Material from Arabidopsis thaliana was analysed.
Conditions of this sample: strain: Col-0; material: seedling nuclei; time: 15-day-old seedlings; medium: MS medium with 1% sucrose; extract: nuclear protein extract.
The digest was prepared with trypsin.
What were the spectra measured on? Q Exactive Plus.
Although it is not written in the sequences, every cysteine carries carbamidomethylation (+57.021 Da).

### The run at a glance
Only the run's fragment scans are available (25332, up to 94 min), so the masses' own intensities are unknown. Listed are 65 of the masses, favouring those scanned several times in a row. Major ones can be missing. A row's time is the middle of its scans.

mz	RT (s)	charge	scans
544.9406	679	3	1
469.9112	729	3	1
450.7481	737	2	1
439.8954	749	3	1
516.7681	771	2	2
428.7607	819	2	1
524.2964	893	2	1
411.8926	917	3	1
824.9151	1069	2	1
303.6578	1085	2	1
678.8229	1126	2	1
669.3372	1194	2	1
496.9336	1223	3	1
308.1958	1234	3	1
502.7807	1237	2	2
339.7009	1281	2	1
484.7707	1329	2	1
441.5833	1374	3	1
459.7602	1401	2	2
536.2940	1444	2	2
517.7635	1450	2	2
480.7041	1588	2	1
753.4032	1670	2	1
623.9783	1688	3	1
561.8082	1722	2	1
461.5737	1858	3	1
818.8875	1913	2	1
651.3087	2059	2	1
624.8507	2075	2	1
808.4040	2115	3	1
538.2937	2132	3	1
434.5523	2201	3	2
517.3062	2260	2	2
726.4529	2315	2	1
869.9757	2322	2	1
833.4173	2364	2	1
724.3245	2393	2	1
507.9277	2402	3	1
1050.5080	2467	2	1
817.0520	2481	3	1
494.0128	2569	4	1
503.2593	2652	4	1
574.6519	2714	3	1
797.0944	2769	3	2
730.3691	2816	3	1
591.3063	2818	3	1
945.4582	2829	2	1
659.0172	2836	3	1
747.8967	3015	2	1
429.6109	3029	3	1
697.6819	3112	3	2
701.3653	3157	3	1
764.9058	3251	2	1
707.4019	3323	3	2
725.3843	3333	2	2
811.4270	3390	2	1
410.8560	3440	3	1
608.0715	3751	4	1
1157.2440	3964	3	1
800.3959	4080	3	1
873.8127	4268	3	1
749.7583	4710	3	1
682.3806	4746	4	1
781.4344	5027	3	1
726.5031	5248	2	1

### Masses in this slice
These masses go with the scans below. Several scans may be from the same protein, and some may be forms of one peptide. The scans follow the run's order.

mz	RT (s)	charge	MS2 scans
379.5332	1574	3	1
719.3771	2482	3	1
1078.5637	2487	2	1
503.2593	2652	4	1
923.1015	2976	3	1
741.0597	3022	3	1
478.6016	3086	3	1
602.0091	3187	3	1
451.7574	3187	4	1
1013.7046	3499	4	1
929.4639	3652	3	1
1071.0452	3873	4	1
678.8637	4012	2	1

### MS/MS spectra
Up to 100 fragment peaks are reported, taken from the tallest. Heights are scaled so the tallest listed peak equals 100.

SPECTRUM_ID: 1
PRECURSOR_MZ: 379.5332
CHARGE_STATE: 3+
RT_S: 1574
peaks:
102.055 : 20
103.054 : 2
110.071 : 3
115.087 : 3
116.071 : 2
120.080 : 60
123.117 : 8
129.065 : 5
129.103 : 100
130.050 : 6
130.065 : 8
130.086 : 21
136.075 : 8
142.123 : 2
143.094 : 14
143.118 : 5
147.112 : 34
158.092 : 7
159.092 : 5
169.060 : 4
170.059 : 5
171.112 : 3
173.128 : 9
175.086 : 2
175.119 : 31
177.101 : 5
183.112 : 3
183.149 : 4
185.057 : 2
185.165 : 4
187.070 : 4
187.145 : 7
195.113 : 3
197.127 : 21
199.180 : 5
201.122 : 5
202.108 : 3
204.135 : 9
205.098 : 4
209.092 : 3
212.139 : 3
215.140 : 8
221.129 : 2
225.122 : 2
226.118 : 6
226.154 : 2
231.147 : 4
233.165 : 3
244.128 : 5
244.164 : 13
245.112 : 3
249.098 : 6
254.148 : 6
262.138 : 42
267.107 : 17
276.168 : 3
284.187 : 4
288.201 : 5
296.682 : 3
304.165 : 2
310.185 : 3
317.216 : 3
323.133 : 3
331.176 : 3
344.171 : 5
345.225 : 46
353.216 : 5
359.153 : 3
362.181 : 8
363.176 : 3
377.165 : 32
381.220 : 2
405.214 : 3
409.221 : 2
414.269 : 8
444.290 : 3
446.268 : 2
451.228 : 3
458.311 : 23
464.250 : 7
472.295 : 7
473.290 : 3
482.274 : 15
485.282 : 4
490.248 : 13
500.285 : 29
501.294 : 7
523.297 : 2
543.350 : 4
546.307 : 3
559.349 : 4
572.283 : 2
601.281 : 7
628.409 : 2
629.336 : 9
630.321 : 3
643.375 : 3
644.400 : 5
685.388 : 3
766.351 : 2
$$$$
Fragment assignments: [(147.11, "y1"), (262.14, "y2"), (377.17, "y3"), (490.25, "y4"), (766.35, "y6"), (129.10, "y1-H2O"), (130.09, "y1-NH3"), (244.13, "y2-H2O"), (245.11, "y2-NH3"), (359.15, "y3-H2O"), (601.28, "y5-H2O"), (225.12, "b2-H2O"), (353.22, "b3-H2O"), (500.29, "b4-H2O"), (102.06, "a1"), (215.14, "a2"), (405.21, "int. KFE"), (120.08, "immonium F")]
Leading candidate: EIKFELDDK 0.99
Protein: Chloroplast stem-loop binding protein of 41 kDa a, chloroplastic (CSP41A, Q9LYA9)

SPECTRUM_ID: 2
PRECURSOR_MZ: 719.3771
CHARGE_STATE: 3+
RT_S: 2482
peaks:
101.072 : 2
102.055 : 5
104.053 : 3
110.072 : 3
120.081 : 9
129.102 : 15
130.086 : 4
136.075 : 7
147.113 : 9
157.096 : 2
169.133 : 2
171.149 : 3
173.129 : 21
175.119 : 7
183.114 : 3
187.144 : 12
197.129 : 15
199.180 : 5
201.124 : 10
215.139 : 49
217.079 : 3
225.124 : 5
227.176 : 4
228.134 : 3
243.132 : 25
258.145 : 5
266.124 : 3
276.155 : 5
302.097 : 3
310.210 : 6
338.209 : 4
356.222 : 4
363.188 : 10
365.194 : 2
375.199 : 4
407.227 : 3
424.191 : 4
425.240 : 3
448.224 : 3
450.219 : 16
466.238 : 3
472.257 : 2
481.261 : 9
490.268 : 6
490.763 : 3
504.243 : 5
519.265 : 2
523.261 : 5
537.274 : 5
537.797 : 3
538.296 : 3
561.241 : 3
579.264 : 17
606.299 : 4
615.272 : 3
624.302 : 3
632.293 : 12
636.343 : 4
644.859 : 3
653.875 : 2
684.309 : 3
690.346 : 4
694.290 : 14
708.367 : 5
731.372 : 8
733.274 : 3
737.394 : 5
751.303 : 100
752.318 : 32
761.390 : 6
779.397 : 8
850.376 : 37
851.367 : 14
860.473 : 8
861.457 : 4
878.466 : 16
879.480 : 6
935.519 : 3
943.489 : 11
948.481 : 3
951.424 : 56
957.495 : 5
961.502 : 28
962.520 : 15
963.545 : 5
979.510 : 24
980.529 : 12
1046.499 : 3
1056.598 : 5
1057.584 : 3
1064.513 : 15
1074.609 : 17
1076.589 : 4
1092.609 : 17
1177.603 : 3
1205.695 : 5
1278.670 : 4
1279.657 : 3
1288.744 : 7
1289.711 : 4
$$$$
Fragment assignments: [(147.11, "y1"), (276.16, "y2"), (363.19, "y3"), (450.22, "y4"), (579.26, "y5"), (694.29, "y6"), (751.30, "y7"), (850.38, "y8"), (951.42, "y9"), (1064.51, "y10"), (1177.60, "y11"), (957.50, "y19++"), (243.13, "b2"), (356.22, "b3"), (708.37, "b7"), (779.40, "b8"), (878.47, "b9"), (979.51, "b10"), (490.27, "b10++"), (1092.61, "b11"), (1205.70, "b12"), (653.88, "b13++"), (129.10, "y1-H2O"), (130.09, "y1-NH3"), (258.15, "y2-H2O"), (561.24, "y5-H2O"), (1046.50, "y10-H2O"), (948.48, "y19-H2O++"), (225.12, "b2-H2O"), (338.21, "b3-H2O"), (425.24, "b4-H2O"), (690.35, "b7-H2O"), (761.39, "b8-H2O"), (860.47, "b9-H2O"), (961.50, "b10-H2O"), (481.26, "b10-H2O++"), (1074.61, "b11-H2O"), (537.80, "b11-H2O++"), (1288.74, "b13-H2O"), (644.86, "b13-H2O++"), (102.06, "a1"), (215.14, "a2"), (157.10, "int. VG"), (173.13, "int. LS-CO"), (183.11, "int. LS-H2O"), (199.18, "int. LL-CO"), (201.12, "int. LS"), (227.18, "int. LL"), (266.12, "int. AGH"), (302.10, "int. GDE"), (365.19, "int. GHAV"), (110.07, "immonium H"), (538.30, "b11-H2O++ isotope")]
Leading candidate: ELLSAGHAVTILTVGDESSEK 0.99
Protein: Chloroplast stem-loop binding protein of 41 kDa a, chloroplastic (CSP41A, Q9LYA9)

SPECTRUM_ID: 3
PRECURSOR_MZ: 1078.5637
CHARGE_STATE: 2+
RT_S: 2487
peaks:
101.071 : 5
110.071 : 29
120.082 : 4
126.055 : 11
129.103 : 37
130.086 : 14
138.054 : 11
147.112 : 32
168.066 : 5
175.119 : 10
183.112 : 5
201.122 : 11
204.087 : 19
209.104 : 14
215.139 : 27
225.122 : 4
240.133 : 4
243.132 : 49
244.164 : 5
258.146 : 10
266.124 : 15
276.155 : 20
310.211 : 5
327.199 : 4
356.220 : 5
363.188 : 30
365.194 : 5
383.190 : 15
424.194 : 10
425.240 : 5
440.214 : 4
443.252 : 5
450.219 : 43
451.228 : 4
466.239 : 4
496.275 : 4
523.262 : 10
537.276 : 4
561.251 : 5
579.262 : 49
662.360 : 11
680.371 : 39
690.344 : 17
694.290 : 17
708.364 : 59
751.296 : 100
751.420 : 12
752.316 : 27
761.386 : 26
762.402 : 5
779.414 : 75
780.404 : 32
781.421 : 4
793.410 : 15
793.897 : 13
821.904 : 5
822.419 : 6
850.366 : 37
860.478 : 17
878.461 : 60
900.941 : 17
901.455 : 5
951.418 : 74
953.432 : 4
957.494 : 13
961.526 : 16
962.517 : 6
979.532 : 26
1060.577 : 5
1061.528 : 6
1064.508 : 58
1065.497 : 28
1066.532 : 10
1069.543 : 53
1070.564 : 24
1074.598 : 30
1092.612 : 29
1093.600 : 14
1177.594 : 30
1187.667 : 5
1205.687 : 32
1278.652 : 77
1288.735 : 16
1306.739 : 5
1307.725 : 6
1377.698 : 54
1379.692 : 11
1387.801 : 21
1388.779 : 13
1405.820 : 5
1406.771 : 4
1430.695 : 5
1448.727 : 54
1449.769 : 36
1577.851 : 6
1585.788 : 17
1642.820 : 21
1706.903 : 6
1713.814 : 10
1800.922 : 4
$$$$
Same neutral mass as scan 2, in a different charge state and at about the same time. Shared peaks include scan 2's y5, y6, y7, y8, y9, y10, y11 and y19++.
Fragment assignments: [(147.11, "y1"), (276.16, "y2"), (363.19, "y3"), (450.22, "y4"), (579.26, "y5"), (694.29, "y6"), (751.30, "y7"), (850.37, "y8"), (951.42, "y9"), (1064.51, "y10"), (1177.59, "y11"), (1278.65, "y12"), (1377.70, "y13"), (1448.73, "y14"), (1585.79, "y15"), (793.41, "y15++"), (1642.82, "y16"), (821.90, "y16++"), (1800.92, "y18"), (900.94, "y18++"), (957.49, "y19++"), (243.13, "b2"), (356.22, "b3"), (443.25, "b4"), (708.36, "b7"), (779.41, "b8"), (878.46, "b9"), (979.53, "b10"), (1092.61, "b11"), (1205.69, "b12"), (1306.74, "b13"), (1405.82, "b14"), (1577.85, "b16"), (1706.90, "b17"), (129.10, "y1-H2O"), (130.09, "y1-NH3"), (258.15, "y2-H2O"), (561.25, "y5-H2O"), (225.12, "b2-H2O"), (425.24, "b4-H2O"), (496.28, "b5-H2O"), (690.34, "b7-H2O"), (761.39, "b8-H2O"), (860.48, "b9-H2O"), (961.53, "b10-H2O"), (1074.60, "b11-H2O"), (1187.67, "b12-H2O"), (1288.74, "b13-H2O"), (1387.80, "b14-H2O"), (215.14, "a2"), (680.37, "a7"), (1069.54, "p-H2O++"), (183.11, "int. LS-H2O"), (201.12, "int. LS"), (209.10, "int. HA"), (266.12, "int. AGH"), (365.19, "int. GHAV"), (110.07, "immonium H")]
Leading candidate: ELLSAGHAVTILTVGDESSEK 0.99
Protein: Chloroplast stem-loop binding protein of 41 kDa a, chloroplastic (CSP41A, Q9LYA9)

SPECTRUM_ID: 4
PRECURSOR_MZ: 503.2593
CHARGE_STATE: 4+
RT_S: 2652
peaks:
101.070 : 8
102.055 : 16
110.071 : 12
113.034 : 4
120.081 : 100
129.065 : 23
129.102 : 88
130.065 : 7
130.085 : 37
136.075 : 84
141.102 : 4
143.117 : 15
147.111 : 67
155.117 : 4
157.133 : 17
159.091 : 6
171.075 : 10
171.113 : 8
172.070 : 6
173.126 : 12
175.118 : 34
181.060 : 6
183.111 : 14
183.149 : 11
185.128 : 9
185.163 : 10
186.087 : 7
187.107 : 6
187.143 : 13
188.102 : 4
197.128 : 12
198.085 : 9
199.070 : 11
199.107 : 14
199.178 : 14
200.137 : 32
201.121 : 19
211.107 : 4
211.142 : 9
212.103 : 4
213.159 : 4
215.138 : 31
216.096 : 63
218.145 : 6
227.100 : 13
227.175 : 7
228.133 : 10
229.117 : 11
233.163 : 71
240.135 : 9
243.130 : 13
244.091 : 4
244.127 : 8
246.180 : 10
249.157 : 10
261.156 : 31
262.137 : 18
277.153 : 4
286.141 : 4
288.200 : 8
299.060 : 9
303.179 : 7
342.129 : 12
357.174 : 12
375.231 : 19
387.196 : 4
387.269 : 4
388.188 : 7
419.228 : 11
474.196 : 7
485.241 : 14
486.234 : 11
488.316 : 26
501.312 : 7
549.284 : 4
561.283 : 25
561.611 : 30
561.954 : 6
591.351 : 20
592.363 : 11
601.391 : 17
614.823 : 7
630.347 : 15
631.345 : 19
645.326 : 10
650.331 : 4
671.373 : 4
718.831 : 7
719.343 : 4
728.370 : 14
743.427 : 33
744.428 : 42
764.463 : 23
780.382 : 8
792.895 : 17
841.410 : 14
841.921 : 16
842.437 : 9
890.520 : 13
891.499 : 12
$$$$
Fragment assignments: [(147.11, "y1"), (246.18, "y2"), (728.37, "y11++"), (792.90, "y12++"), (841.41, "y13++"), (561.28, "y13+++"), (216.10, "b2"), (129.10, "y1-H2O"), (130.09, "y1-NH3"), (198.09, "b2-H2O"), (199.07, "b2-NH3"), (188.10, "a2"), (342.13, "int. PED"), (102.06, "immonium E"), (120.08, "immonium F"), (136.08, "immonium Y")]
Leading candidate: TNLPEDLKERFEEYVK 0.90
Protein: Chloroplast stem-loop binding protein of 41 kDa a, chloroplastic (CSP41A, Q9LYA9)

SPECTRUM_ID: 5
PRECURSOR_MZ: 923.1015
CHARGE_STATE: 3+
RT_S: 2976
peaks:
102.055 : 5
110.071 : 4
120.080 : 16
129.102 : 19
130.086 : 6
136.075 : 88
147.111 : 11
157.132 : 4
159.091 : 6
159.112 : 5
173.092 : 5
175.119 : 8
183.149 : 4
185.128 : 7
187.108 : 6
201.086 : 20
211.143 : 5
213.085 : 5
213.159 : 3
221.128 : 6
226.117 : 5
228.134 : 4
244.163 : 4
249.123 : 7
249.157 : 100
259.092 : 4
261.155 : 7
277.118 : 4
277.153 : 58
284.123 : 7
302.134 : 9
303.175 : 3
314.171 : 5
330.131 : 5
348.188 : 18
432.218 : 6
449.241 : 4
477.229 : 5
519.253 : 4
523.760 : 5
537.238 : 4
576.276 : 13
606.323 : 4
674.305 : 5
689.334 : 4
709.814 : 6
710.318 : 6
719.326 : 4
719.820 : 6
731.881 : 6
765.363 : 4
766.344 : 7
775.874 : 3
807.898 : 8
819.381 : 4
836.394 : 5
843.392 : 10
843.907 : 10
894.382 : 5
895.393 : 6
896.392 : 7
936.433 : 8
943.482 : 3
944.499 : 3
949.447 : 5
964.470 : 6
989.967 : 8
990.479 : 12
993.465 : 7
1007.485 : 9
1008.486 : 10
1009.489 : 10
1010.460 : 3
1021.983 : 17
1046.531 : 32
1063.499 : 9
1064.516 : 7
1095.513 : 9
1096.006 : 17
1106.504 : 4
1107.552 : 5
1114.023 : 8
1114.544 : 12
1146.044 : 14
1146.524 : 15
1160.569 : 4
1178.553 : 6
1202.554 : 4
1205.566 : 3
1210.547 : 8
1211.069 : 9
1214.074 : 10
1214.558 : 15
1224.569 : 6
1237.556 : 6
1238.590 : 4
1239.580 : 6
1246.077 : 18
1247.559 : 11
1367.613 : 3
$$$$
Fragment assignments: [(147.11, "y1"), (261.16, "y2"), (432.22, "y4"), (519.25, "y5"), (576.28, "y6"), (836.39, "y8"), (1224.57, "y11"), (807.90, "y14++"), (843.39, "y15++"), (936.43, "y16++"), (993.47, "y17++"), (1021.98, "y18++"), (1095.51, "y19++"), (1146.04, "y20++"), (1210.55, "y21++"), (1246.08, "y22++"), (277.15, "b2"), (348.19, "b3"), (477.23, "b4"), (129.10, "y1-H2O"), (130.09, "y1-NH3"), (819.38, "y8-NH3"), (1160.57, "y11-CH4SO"), (1178.55, "y21-CH4SO++"), (1214.07, "y22-CH4SO++"), (1237.56, "y22-NH3++"), (249.16, "a2"), (449.24, "a4"), (157.13, "int. LA-CO"), (173.09, "int. AE-CO"), (185.13, "int. LA"), (201.09, "int. AE"), (221.13, "int. TF-CO"), (226.12, "int. PQ"), (249.12, "int. TF"), (284.12, "int. AET-H2O"), (302.13, "int. AET"), (314.17, "int. LAE"), (102.06, "immonium E"), (120.08, "immonium F"), (136.08, "immonium Y"), (159.09, "immonium W"), (1096.01, "y19++ isotope")]
Leading candidate: YLAETFGNWASFRPQYM(+15.99)IGSGNNK 0.99
Protein: Chloroplast stem-loop binding protein of 41 kDa a, chloroplastic (CSP41A, Q9LYA9)

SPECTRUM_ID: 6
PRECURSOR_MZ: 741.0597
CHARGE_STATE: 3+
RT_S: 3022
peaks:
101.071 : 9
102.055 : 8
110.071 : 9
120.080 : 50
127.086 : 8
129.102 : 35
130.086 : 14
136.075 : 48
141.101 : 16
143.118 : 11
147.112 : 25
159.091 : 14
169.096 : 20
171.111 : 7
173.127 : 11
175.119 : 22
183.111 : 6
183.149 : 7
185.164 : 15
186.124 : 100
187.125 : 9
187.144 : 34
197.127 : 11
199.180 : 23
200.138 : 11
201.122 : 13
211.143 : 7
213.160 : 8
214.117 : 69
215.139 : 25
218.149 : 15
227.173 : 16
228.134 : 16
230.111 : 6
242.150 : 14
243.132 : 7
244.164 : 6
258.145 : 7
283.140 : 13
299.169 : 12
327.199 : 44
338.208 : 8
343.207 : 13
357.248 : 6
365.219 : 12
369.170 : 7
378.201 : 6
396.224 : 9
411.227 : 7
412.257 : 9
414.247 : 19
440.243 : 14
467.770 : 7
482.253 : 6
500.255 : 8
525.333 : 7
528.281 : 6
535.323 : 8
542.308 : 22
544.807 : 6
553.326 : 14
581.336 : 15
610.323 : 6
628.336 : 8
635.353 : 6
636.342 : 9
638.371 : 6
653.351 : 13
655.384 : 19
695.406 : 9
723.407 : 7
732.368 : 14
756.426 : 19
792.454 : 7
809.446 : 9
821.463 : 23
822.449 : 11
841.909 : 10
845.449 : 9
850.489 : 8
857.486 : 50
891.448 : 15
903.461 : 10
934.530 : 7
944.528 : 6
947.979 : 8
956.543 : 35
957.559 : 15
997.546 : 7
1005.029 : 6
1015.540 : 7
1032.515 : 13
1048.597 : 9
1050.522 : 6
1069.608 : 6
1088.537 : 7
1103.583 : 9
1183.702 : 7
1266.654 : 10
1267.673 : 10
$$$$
Fragment assignments: [(147.11, "y1"), (218.15, "y2"), (365.22, "y3"), (183.11, "y3++"), (528.28, "y4"), (732.37, "y6"), (845.45, "y7"), (944.53, "y8"), (1015.54, "y9"), (1266.65, "y12"), (841.91, "y16++"), (891.45, "y17++"), (947.98, "y18++"), (214.12, "b2"), (327.20, "b3"), (129.10, "y1-H2O"), (130.09, "y1-NH3"), (200.14, "y2-H2O"), (201.12, "y2-NH3"), (850.49, "b8-H2O"), (186.12, "a2"), (110.07, "immonium H"), (120.08, "immonium F"), (136.08, "immonium Y"), (187.13, "a2 isotope")]
Leading candidate: NVLIVNTNSGGHAVIGFYFAK 0.99
Protein: Chloroplast stem-loop binding protein of 41 kDa a, chloroplastic (CSP41A, Q9LYA9)

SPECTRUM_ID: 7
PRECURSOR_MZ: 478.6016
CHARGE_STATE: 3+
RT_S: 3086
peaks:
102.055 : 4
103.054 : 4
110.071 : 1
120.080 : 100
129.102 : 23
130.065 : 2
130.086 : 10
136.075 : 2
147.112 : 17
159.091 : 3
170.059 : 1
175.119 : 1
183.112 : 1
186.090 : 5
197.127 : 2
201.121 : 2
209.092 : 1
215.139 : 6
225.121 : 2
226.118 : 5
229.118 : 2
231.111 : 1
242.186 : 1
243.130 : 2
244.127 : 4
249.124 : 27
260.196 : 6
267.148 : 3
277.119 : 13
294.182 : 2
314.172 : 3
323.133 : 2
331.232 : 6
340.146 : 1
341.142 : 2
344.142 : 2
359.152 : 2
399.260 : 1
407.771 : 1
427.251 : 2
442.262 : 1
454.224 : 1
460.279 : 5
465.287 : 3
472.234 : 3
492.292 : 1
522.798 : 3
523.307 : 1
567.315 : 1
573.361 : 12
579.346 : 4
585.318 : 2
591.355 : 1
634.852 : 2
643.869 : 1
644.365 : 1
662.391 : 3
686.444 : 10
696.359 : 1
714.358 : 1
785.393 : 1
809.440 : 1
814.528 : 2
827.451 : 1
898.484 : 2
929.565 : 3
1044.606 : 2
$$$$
Fragment assignments: [(147.11, "y1"), (260.20, "y2"), (331.23, "y3"), (460.28, "y4"), (573.36, "y5"), (686.44, "y6"), (814.53, "y7"), (407.77, "y7++"), (929.57, "y8"), (465.29, "y8++"), (1044.61, "y9"), (522.80, "y9++"), (579.35, "y10++"), (643.87, "y11++"), (277.12, "b2"), (129.10, "y1-H2O"), (130.09, "y1-NH3"), (242.19, "y2-H2O"), (442.26, "y4-H2O"), (399.26, "y7-NH3++"), (634.85, "y11-H2O++"), (249.12, "a2"), (201.12, "int. LD-CO"), (229.12, "int. LD"), (244.13, "int. DK"), (314.17, "int. LEA"), (344.14, "int. LDD"), (102.06, "immonium E"), (120.08, "immonium F"), (644.37, "y11++ isotope")]
Leading candidate: FELDDKILEALK 0.99
Protein: Chloroplast stem-loop binding protein of 41 kDa a, chloroplastic (CSP41A, Q9LYA9)

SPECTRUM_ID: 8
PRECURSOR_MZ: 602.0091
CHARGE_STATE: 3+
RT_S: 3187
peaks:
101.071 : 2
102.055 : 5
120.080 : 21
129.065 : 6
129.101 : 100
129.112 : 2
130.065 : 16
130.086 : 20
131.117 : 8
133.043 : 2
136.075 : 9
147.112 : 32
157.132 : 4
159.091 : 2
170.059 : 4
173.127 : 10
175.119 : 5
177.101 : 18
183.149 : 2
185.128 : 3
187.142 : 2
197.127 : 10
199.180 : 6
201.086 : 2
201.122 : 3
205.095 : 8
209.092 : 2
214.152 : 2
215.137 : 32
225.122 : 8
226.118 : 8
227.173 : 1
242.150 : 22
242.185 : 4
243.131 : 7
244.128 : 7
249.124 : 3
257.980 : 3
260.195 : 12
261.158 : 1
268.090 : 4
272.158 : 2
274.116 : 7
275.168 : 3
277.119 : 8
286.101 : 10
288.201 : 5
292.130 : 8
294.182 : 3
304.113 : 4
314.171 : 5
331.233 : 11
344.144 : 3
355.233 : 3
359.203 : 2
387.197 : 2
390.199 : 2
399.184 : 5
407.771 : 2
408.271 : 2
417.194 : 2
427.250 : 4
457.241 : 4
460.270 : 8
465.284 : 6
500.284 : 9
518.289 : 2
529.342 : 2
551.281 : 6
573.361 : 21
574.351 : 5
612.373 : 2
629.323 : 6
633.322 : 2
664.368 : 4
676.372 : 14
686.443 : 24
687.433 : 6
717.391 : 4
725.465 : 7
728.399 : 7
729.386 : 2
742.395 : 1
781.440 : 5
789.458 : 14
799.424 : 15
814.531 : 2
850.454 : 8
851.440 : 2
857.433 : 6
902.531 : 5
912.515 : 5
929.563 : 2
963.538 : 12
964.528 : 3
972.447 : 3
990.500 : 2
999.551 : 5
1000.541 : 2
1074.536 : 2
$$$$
Compared with scan 7, this peptide measures about 370.22 Da heavier. The peaks in common include that scan's y3, y4, y5, y6, y7, y7++, y8 and y8++.
Fragment assignments: [(147.11, "y1"), (260.20, "y2"), (331.23, "y3"), (460.27, "y4"), (573.36, "y5"), (686.44, "y6"), (814.53, "y7"), (407.77, "y7++"), (929.56, "y8"), (465.28, "y8++"), (717.39, "y12++"), (781.44, "y13++"), (243.13, "b2"), (518.29, "b4"), (129.10, "y1-H2O"), (130.09, "y1-NH3"), (242.19, "y2-H2O"), (912.52, "y8-NH3"), (225.12, "b2-H2O"), (500.28, "b4-H2O"), (629.32, "b5-H2O"), (742.40, "b6-H2O"), (857.43, "b7-H2O"), (972.45, "b8-H2O"), (551.28, "b9-NH3++"), (664.37, "b11-NH3++"), (728.40, "b12-H2O++"), (102.06, "a1"), (215.14, "a2"), (314.17, "int. LEA"), (344.14, "int. LDD"), (390.20, "int. FEL"), (427.25, "int. ILEA"), (120.08, "immonium F")]
Leading candidate: EIKFELDDKILEALK 0.99
Protein: Chloroplast stem-loop binding protein of 41 kDa a, chloroplastic (CSP41A, Q9LYA9)

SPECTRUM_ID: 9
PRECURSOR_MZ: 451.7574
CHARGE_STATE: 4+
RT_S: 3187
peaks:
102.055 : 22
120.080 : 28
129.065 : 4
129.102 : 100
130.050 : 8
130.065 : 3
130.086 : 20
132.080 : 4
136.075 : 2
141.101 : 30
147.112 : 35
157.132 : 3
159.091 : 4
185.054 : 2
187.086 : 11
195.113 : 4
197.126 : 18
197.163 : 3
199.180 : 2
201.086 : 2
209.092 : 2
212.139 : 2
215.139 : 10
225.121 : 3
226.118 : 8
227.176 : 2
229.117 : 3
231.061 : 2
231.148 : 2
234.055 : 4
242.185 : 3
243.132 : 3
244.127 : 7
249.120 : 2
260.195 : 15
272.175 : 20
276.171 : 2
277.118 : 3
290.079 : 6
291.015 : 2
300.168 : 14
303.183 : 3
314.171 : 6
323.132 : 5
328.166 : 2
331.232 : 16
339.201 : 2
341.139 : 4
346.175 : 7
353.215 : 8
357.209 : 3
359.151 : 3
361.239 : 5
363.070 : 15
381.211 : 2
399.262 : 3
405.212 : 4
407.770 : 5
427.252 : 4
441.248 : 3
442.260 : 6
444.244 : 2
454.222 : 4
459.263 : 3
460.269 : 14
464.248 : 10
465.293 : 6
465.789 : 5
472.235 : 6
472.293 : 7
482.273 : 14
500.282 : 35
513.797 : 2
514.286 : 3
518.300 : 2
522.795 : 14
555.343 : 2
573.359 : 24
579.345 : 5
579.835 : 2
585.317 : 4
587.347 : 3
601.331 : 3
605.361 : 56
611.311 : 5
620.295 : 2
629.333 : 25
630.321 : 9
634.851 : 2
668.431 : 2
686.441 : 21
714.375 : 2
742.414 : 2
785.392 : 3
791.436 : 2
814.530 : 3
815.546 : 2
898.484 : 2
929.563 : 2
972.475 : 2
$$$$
The same neutral mass as scan 8, at another charge and at about the same time. Recurring here: scan 8's y3, y4, y5, y6, y7, y7++, y8 and y8++.
Fragment assignments: [(147.11, "y1"), (260.20, "y2"), (331.23, "y3"), (460.27, "y4"), (573.36, "y5"), (686.44, "y6"), (814.53, "y7"), (407.77, "y7++"), (929.56, "y8"), (465.29, "y8++"), (522.80, "y9++"), (579.35, "y10++"), (243.13, "b2"), (518.30, "b4"), (129.10, "y1-H2O"), (130.09, "y1-NH3"), (242.19, "y2-H2O"), (442.26, "y4-H2O"), (555.34, "y5-H2O"), (668.43, "y6-H2O"), (399.26, "y7-NH3++"), (513.80, "y9-H2O++"), (514.29, "y9-NH3++"), (634.85, "y11-H2O++"), (225.12, "b2-H2O"), (353.22, "b3-H2O"), (500.28, "b4-H2O"), (629.33, "b5-H2O"), (630.32, "b5-NH3"), (742.41, "b6-H2O"), (972.48, "b8-H2O"), (102.06, "a1"), (215.14, "a2"), (199.18, "int. IL-CO"), (201.09, "int. EA"), (227.18, "int. IL"), (229.12, "int. LD"), (231.06, "int. DD"), (244.13, "int. DK"), (249.12, "int. FE-CO"), (276.17, "int. KF"), (277.12, "int. FE"), (314.17, "int. LEA"), (357.21, "int. DKI"), (359.15, "int. DDK"), (405.21, "int. KFE"), (427.25, "int. ILEA"), (472.24, "int. LDDK"), (120.08, "immonium F")]
Leading candidate: EIKFELDDKILEALK 0.99
Protein: Chloroplast stem-loop binding protein of 41 kDa a, chloroplastic (CSP41A, Q9LYA9)

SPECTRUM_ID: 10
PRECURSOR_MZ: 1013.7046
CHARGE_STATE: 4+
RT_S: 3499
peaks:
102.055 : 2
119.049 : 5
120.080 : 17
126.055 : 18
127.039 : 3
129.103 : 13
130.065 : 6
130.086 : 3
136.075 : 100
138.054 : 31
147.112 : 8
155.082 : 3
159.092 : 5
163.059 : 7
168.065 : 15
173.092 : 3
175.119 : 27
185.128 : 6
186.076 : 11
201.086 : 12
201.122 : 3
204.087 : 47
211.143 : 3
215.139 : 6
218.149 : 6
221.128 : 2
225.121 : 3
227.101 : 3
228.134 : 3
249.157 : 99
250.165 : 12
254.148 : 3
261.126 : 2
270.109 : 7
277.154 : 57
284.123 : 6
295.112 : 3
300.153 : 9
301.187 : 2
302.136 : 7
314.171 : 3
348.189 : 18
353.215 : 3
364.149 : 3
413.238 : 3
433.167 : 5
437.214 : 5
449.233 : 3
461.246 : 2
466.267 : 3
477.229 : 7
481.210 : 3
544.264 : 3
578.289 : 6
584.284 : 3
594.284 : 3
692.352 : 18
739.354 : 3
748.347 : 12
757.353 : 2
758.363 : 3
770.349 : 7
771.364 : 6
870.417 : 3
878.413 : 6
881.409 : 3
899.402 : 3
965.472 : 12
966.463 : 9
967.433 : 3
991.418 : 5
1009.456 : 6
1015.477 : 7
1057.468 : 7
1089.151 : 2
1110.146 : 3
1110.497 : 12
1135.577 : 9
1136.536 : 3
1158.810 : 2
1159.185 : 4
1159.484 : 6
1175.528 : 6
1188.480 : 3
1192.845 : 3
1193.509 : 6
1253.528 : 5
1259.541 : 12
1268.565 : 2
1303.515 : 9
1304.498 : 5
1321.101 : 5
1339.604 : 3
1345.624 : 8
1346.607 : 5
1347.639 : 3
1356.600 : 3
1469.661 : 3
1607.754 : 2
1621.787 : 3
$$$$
Compared with scan 5, this peptide measures about 1284.51 Da heavier. The peaks in common include that scan's b2, b3 and b4.
Fragment assignments: [(175.12, "y1"), (437.21, "y3"), (584.28, "y4"), (770.35, "y5"), (899.40, "y6"), (1188.48, "y8"), (1303.52, "y9"), (277.15, "b2"), (348.19, "b3"), (477.23, "b4"), (578.29, "b5"), (966.46, "b16++"), (881.41, "y6-H2O"), (878.41, "b8-H2O"), (249.16, "a2"), (1009.46, "p-NH3++++"), (173.09, "int. AE-CO"), (185.13, "int. LA"), (201.09, "int. AE"), (261.13, "int. M(+15.99)I"), (284.12, "int. AET-H2O"), (302.14, "int. AET"), (314.17, "int. LAE"), (481.21, "int. YM(+15.99)IG"), (102.06, "immonium E"), (120.08, "immonium F"), (136.08, "immonium Y"), (159.09, "immonium W")]
Leading candidate: YLAETFGNWASFRPQYM(+15.99)IGSGNNKDCEEWFFDR 0.90
Protein: Chloroplast stem-loop binding protein of 41 kDa a, chloroplastic (CSP41A, Q9LYA9)

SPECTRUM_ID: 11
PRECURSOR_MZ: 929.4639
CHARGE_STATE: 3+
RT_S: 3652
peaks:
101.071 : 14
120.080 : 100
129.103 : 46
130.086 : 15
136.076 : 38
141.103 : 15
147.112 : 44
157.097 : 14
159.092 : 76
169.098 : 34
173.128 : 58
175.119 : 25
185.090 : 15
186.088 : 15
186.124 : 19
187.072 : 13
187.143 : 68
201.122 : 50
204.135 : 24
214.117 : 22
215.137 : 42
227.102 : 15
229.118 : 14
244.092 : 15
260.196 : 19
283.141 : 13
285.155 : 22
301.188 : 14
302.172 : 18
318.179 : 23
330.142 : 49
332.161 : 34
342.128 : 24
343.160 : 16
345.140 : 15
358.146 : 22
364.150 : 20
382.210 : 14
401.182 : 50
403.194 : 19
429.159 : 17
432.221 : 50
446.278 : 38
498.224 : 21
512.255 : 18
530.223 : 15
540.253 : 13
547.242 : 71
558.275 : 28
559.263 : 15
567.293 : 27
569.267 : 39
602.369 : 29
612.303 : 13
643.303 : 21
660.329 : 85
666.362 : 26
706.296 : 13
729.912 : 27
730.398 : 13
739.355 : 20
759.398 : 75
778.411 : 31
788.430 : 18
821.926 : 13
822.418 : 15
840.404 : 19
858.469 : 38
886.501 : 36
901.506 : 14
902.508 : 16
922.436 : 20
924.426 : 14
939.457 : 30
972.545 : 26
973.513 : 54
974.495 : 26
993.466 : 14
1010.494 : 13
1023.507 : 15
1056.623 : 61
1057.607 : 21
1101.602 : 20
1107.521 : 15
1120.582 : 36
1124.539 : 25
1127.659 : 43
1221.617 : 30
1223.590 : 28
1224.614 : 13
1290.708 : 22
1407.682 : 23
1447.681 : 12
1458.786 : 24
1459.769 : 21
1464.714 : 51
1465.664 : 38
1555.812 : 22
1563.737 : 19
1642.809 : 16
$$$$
Fragment assignments: [(147.11, "y1"), (204.14, "y2"), (318.18, "y3"), (432.22, "y4"), (547.24, "y5"), (660.33, "y6"), (759.40, "y7"), (858.47, "y8"), (973.51, "y9"), (1120.58, "y10"), (1221.62, "y11"), (1407.68, "y13"), (1464.71, "y14"), (1563.74, "y15"), (201.12, "b2"), (558.28, "b5"), (840.40, "b8"), (939.46, "b9"), (1010.49, "b10"), (1124.54, "b11"), (129.10, "y1-H2O"), (130.09, "y1-NH3"), (186.12, "y2-H2O"), (530.22, "y5-NH3"), (643.30, "y6-NH3"), (1447.68, "y14-NH3"), (540.25, "b5-H2O"), (922.44, "b9-NH3"), (993.47, "b10-NH3"), (1107.52, "b11-NH3"), (173.13, "a2"), (141.10, "int. PA-CO"), (157.10, "int. VG"), (169.10, "int. PA"), (186.09, "int. AN"), (187.07, "int. GE"), (214.12, "int. NV"), (229.12, "int. LD"), (244.09, "int. GGE"), (283.14, "int. NPA"), (285.16, "int. ANV"), (343.16, "int. LDN"), (345.14, "int. GGET"), (364.15, "int. TFD"), (382.21, "int. PANV"), (567.29, "int. PANVAN"), (120.08, "immonium F"), (159.09, "immonium W")]
Leading candidate: TVWGNPANVANVVGGETFDVVLDNNGK 0.99
Protein: Chloroplast stem-loop binding protein of 41 kDa a, chloroplastic (CSP41A, Q9LYA9)

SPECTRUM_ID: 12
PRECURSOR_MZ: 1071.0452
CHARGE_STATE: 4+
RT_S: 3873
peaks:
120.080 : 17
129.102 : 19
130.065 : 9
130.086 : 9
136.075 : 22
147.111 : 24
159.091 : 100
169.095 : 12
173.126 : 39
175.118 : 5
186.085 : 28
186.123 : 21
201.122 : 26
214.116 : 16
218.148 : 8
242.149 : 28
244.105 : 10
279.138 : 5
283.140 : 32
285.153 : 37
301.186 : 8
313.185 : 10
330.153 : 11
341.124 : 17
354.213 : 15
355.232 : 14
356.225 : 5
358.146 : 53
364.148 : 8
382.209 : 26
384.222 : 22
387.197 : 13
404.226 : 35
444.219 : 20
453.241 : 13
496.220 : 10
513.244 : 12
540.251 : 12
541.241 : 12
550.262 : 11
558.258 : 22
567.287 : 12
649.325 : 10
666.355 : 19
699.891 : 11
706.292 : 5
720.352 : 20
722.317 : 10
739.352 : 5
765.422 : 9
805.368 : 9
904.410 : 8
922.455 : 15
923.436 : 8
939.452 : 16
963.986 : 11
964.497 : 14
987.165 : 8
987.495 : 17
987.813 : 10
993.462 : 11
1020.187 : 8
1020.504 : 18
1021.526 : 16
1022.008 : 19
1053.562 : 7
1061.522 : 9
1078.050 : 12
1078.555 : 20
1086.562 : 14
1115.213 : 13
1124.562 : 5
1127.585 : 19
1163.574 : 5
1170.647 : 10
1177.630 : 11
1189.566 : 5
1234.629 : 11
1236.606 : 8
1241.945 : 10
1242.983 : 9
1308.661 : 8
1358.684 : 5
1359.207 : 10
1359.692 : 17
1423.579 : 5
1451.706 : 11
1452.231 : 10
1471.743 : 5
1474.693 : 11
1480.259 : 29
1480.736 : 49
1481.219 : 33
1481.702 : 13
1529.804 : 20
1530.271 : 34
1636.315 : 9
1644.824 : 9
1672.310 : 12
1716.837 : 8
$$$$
Compared with scan 11, the neutral mass is about 1494.78 Da heavier. Recurring here: that scan's b2, b9, b11 and y1.
Fragment assignments: [(147.11, "y1"), (218.15, "y2"), (404.23, "y3"), (1170.65, "y10"), (699.89, "y12++"), (963.99, "y17++"), (1021.53, "y18++"), (1078.05, "y19++"), (1127.59, "y20++"), (1234.63, "y22++"), (1358.68, "y24++"), (1451.71, "y26++"), (1480.26, "y27++"), (987.17, "y27+++"), (1529.80, "y28++"), (1020.19, "y28+++"), (1636.32, "y30++"), (1241.95, "y35+++"), (201.12, "b2"), (387.20, "b3"), (444.22, "b4"), (558.26, "b5"), (939.45, "b9"), (1124.56, "b11"), (129.10, "y1-H2O"), (130.09, "y1-NH3"), (1471.74, "y27-NH3++"), (540.25, "b5-H2O"), (541.24, "b5-NH3"), (922.46, "b9-NH3"), (993.46, "b10-NH3"), (173.13, "a2"), (214.12, "int. VGG"), (283.14, "int. NPA"), (285.15, "int. ANV"), (313.19, "int. NVV"), (358.15, "int. WGN"), (364.15, "int. TFD"), (384.22, "int. VANV"), (453.24, "int. PANVA"), (567.29, "int. PANVAN"), (120.08, "immonium F"), (159.09, "immonium W"), (987.50, "y27+++ isotope"), (1078.56, "y19++ isotope")]
Leading candidate: TVWGNPANVANVVGGETFDVVLDNNGKDLDTVRPVVDWAK 0.99
Protein: Chloroplast stem-loop binding protein of 41 kDa a, chloroplastic (CSP41A, Q9LYA9)

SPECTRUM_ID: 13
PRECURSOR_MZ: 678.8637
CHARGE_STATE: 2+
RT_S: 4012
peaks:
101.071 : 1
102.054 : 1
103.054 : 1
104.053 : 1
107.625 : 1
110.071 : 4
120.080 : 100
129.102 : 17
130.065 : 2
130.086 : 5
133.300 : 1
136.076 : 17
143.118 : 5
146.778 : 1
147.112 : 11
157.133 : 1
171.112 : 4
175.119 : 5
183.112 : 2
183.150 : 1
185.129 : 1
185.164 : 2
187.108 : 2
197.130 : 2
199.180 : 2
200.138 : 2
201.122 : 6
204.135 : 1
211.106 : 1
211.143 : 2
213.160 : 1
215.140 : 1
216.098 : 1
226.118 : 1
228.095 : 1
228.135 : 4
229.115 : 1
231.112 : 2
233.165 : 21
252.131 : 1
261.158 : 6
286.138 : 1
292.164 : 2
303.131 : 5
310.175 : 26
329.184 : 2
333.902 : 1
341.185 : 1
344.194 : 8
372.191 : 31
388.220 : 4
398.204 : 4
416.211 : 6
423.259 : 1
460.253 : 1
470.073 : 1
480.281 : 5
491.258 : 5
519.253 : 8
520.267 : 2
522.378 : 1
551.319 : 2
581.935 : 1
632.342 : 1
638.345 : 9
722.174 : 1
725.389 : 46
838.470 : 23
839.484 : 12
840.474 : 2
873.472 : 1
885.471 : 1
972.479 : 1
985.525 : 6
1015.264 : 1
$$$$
Fragment assignments: [(147.11, "y1"), (310.18, "y2"), (423.26, "y3"), (480.28, "y4"), (551.32, "y5"), (638.35, "y6"), (725.39, "y7"), (838.47, "y8"), (985.53, "y9"), (372.19, "b3"), (519.25, "b4"), (632.34, "b5"), (129.10, "y1-H2O"), (130.09, "y1-NH3"), (292.16, "y2-H2O"), (231.11, "a2"), (344.19, "a3"), (143.12, "int. GI-CO"), (171.11, "int. GI"), (183.11, "int. IS-H2O"), (201.12, "int. IS"), (216.10, "int. SAG"), (233.17, "int. FL-CO"), (261.16, "int. FL"), (303.13, "int. SSAG"), (101.07, "immonium Q"), (120.08, "immonium F"), (136.08, "immonium Y")]
Leading candidate: (-17.03)-QFLFISSAGIYK 0.99
Protein: Chloroplast stem-loop binding protein of 41 kDa a, chloroplastic (CSP41A, Q9LYA9)

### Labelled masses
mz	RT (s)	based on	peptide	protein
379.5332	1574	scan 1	EIKFELDDK	CSP41A
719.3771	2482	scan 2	ELLSAGHAVTILTVGDESSEK	CSP41A
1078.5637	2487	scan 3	ELLSAGHAVTILTVGDESSEK	CSP41A
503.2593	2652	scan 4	TNLPEDLKERFEEYVK	CSP41A
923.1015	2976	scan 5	YLAETFGNWASFRPQYM(+15.99)IGSGNNK	CSP41A
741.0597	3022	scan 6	NVLIVNTNSGGHAVIGFYFAK	CSP41A
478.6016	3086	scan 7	FELDDKILEALK	CSP41A
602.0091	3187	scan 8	EIKFELDDKILEALK	CSP41A
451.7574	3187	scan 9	EIKFELDDKILEALK	CSP41A
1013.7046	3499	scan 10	YLAETFGNWASFRPQYM(+15.99)IGSGNNKDCEEWFFDR	CSP41A
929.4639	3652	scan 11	TVWGNPANVANVVGGETFDVVLDNNGK	CSP41A
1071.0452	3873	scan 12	TVWGNPANVANVVGGETFDVVLDNNGKDLDTVRPVVDWAK	CSP41A
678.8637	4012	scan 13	(-17.03)-QFLFISSAGIYK	CSP41A

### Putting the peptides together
- Scans 1, 2, 3, 4, 5, 6, 7, 8, 9, 10, 11, 12 and 13: 11 peptides of Chloroplast stem-loop binding protein of 41 kDa a, chloroplastic (CSP41A, Q9LYA9). These scans cover residues 81-122, 141-180, 186-197, 222-254, 365-380 and 387-401 of its 406 residues.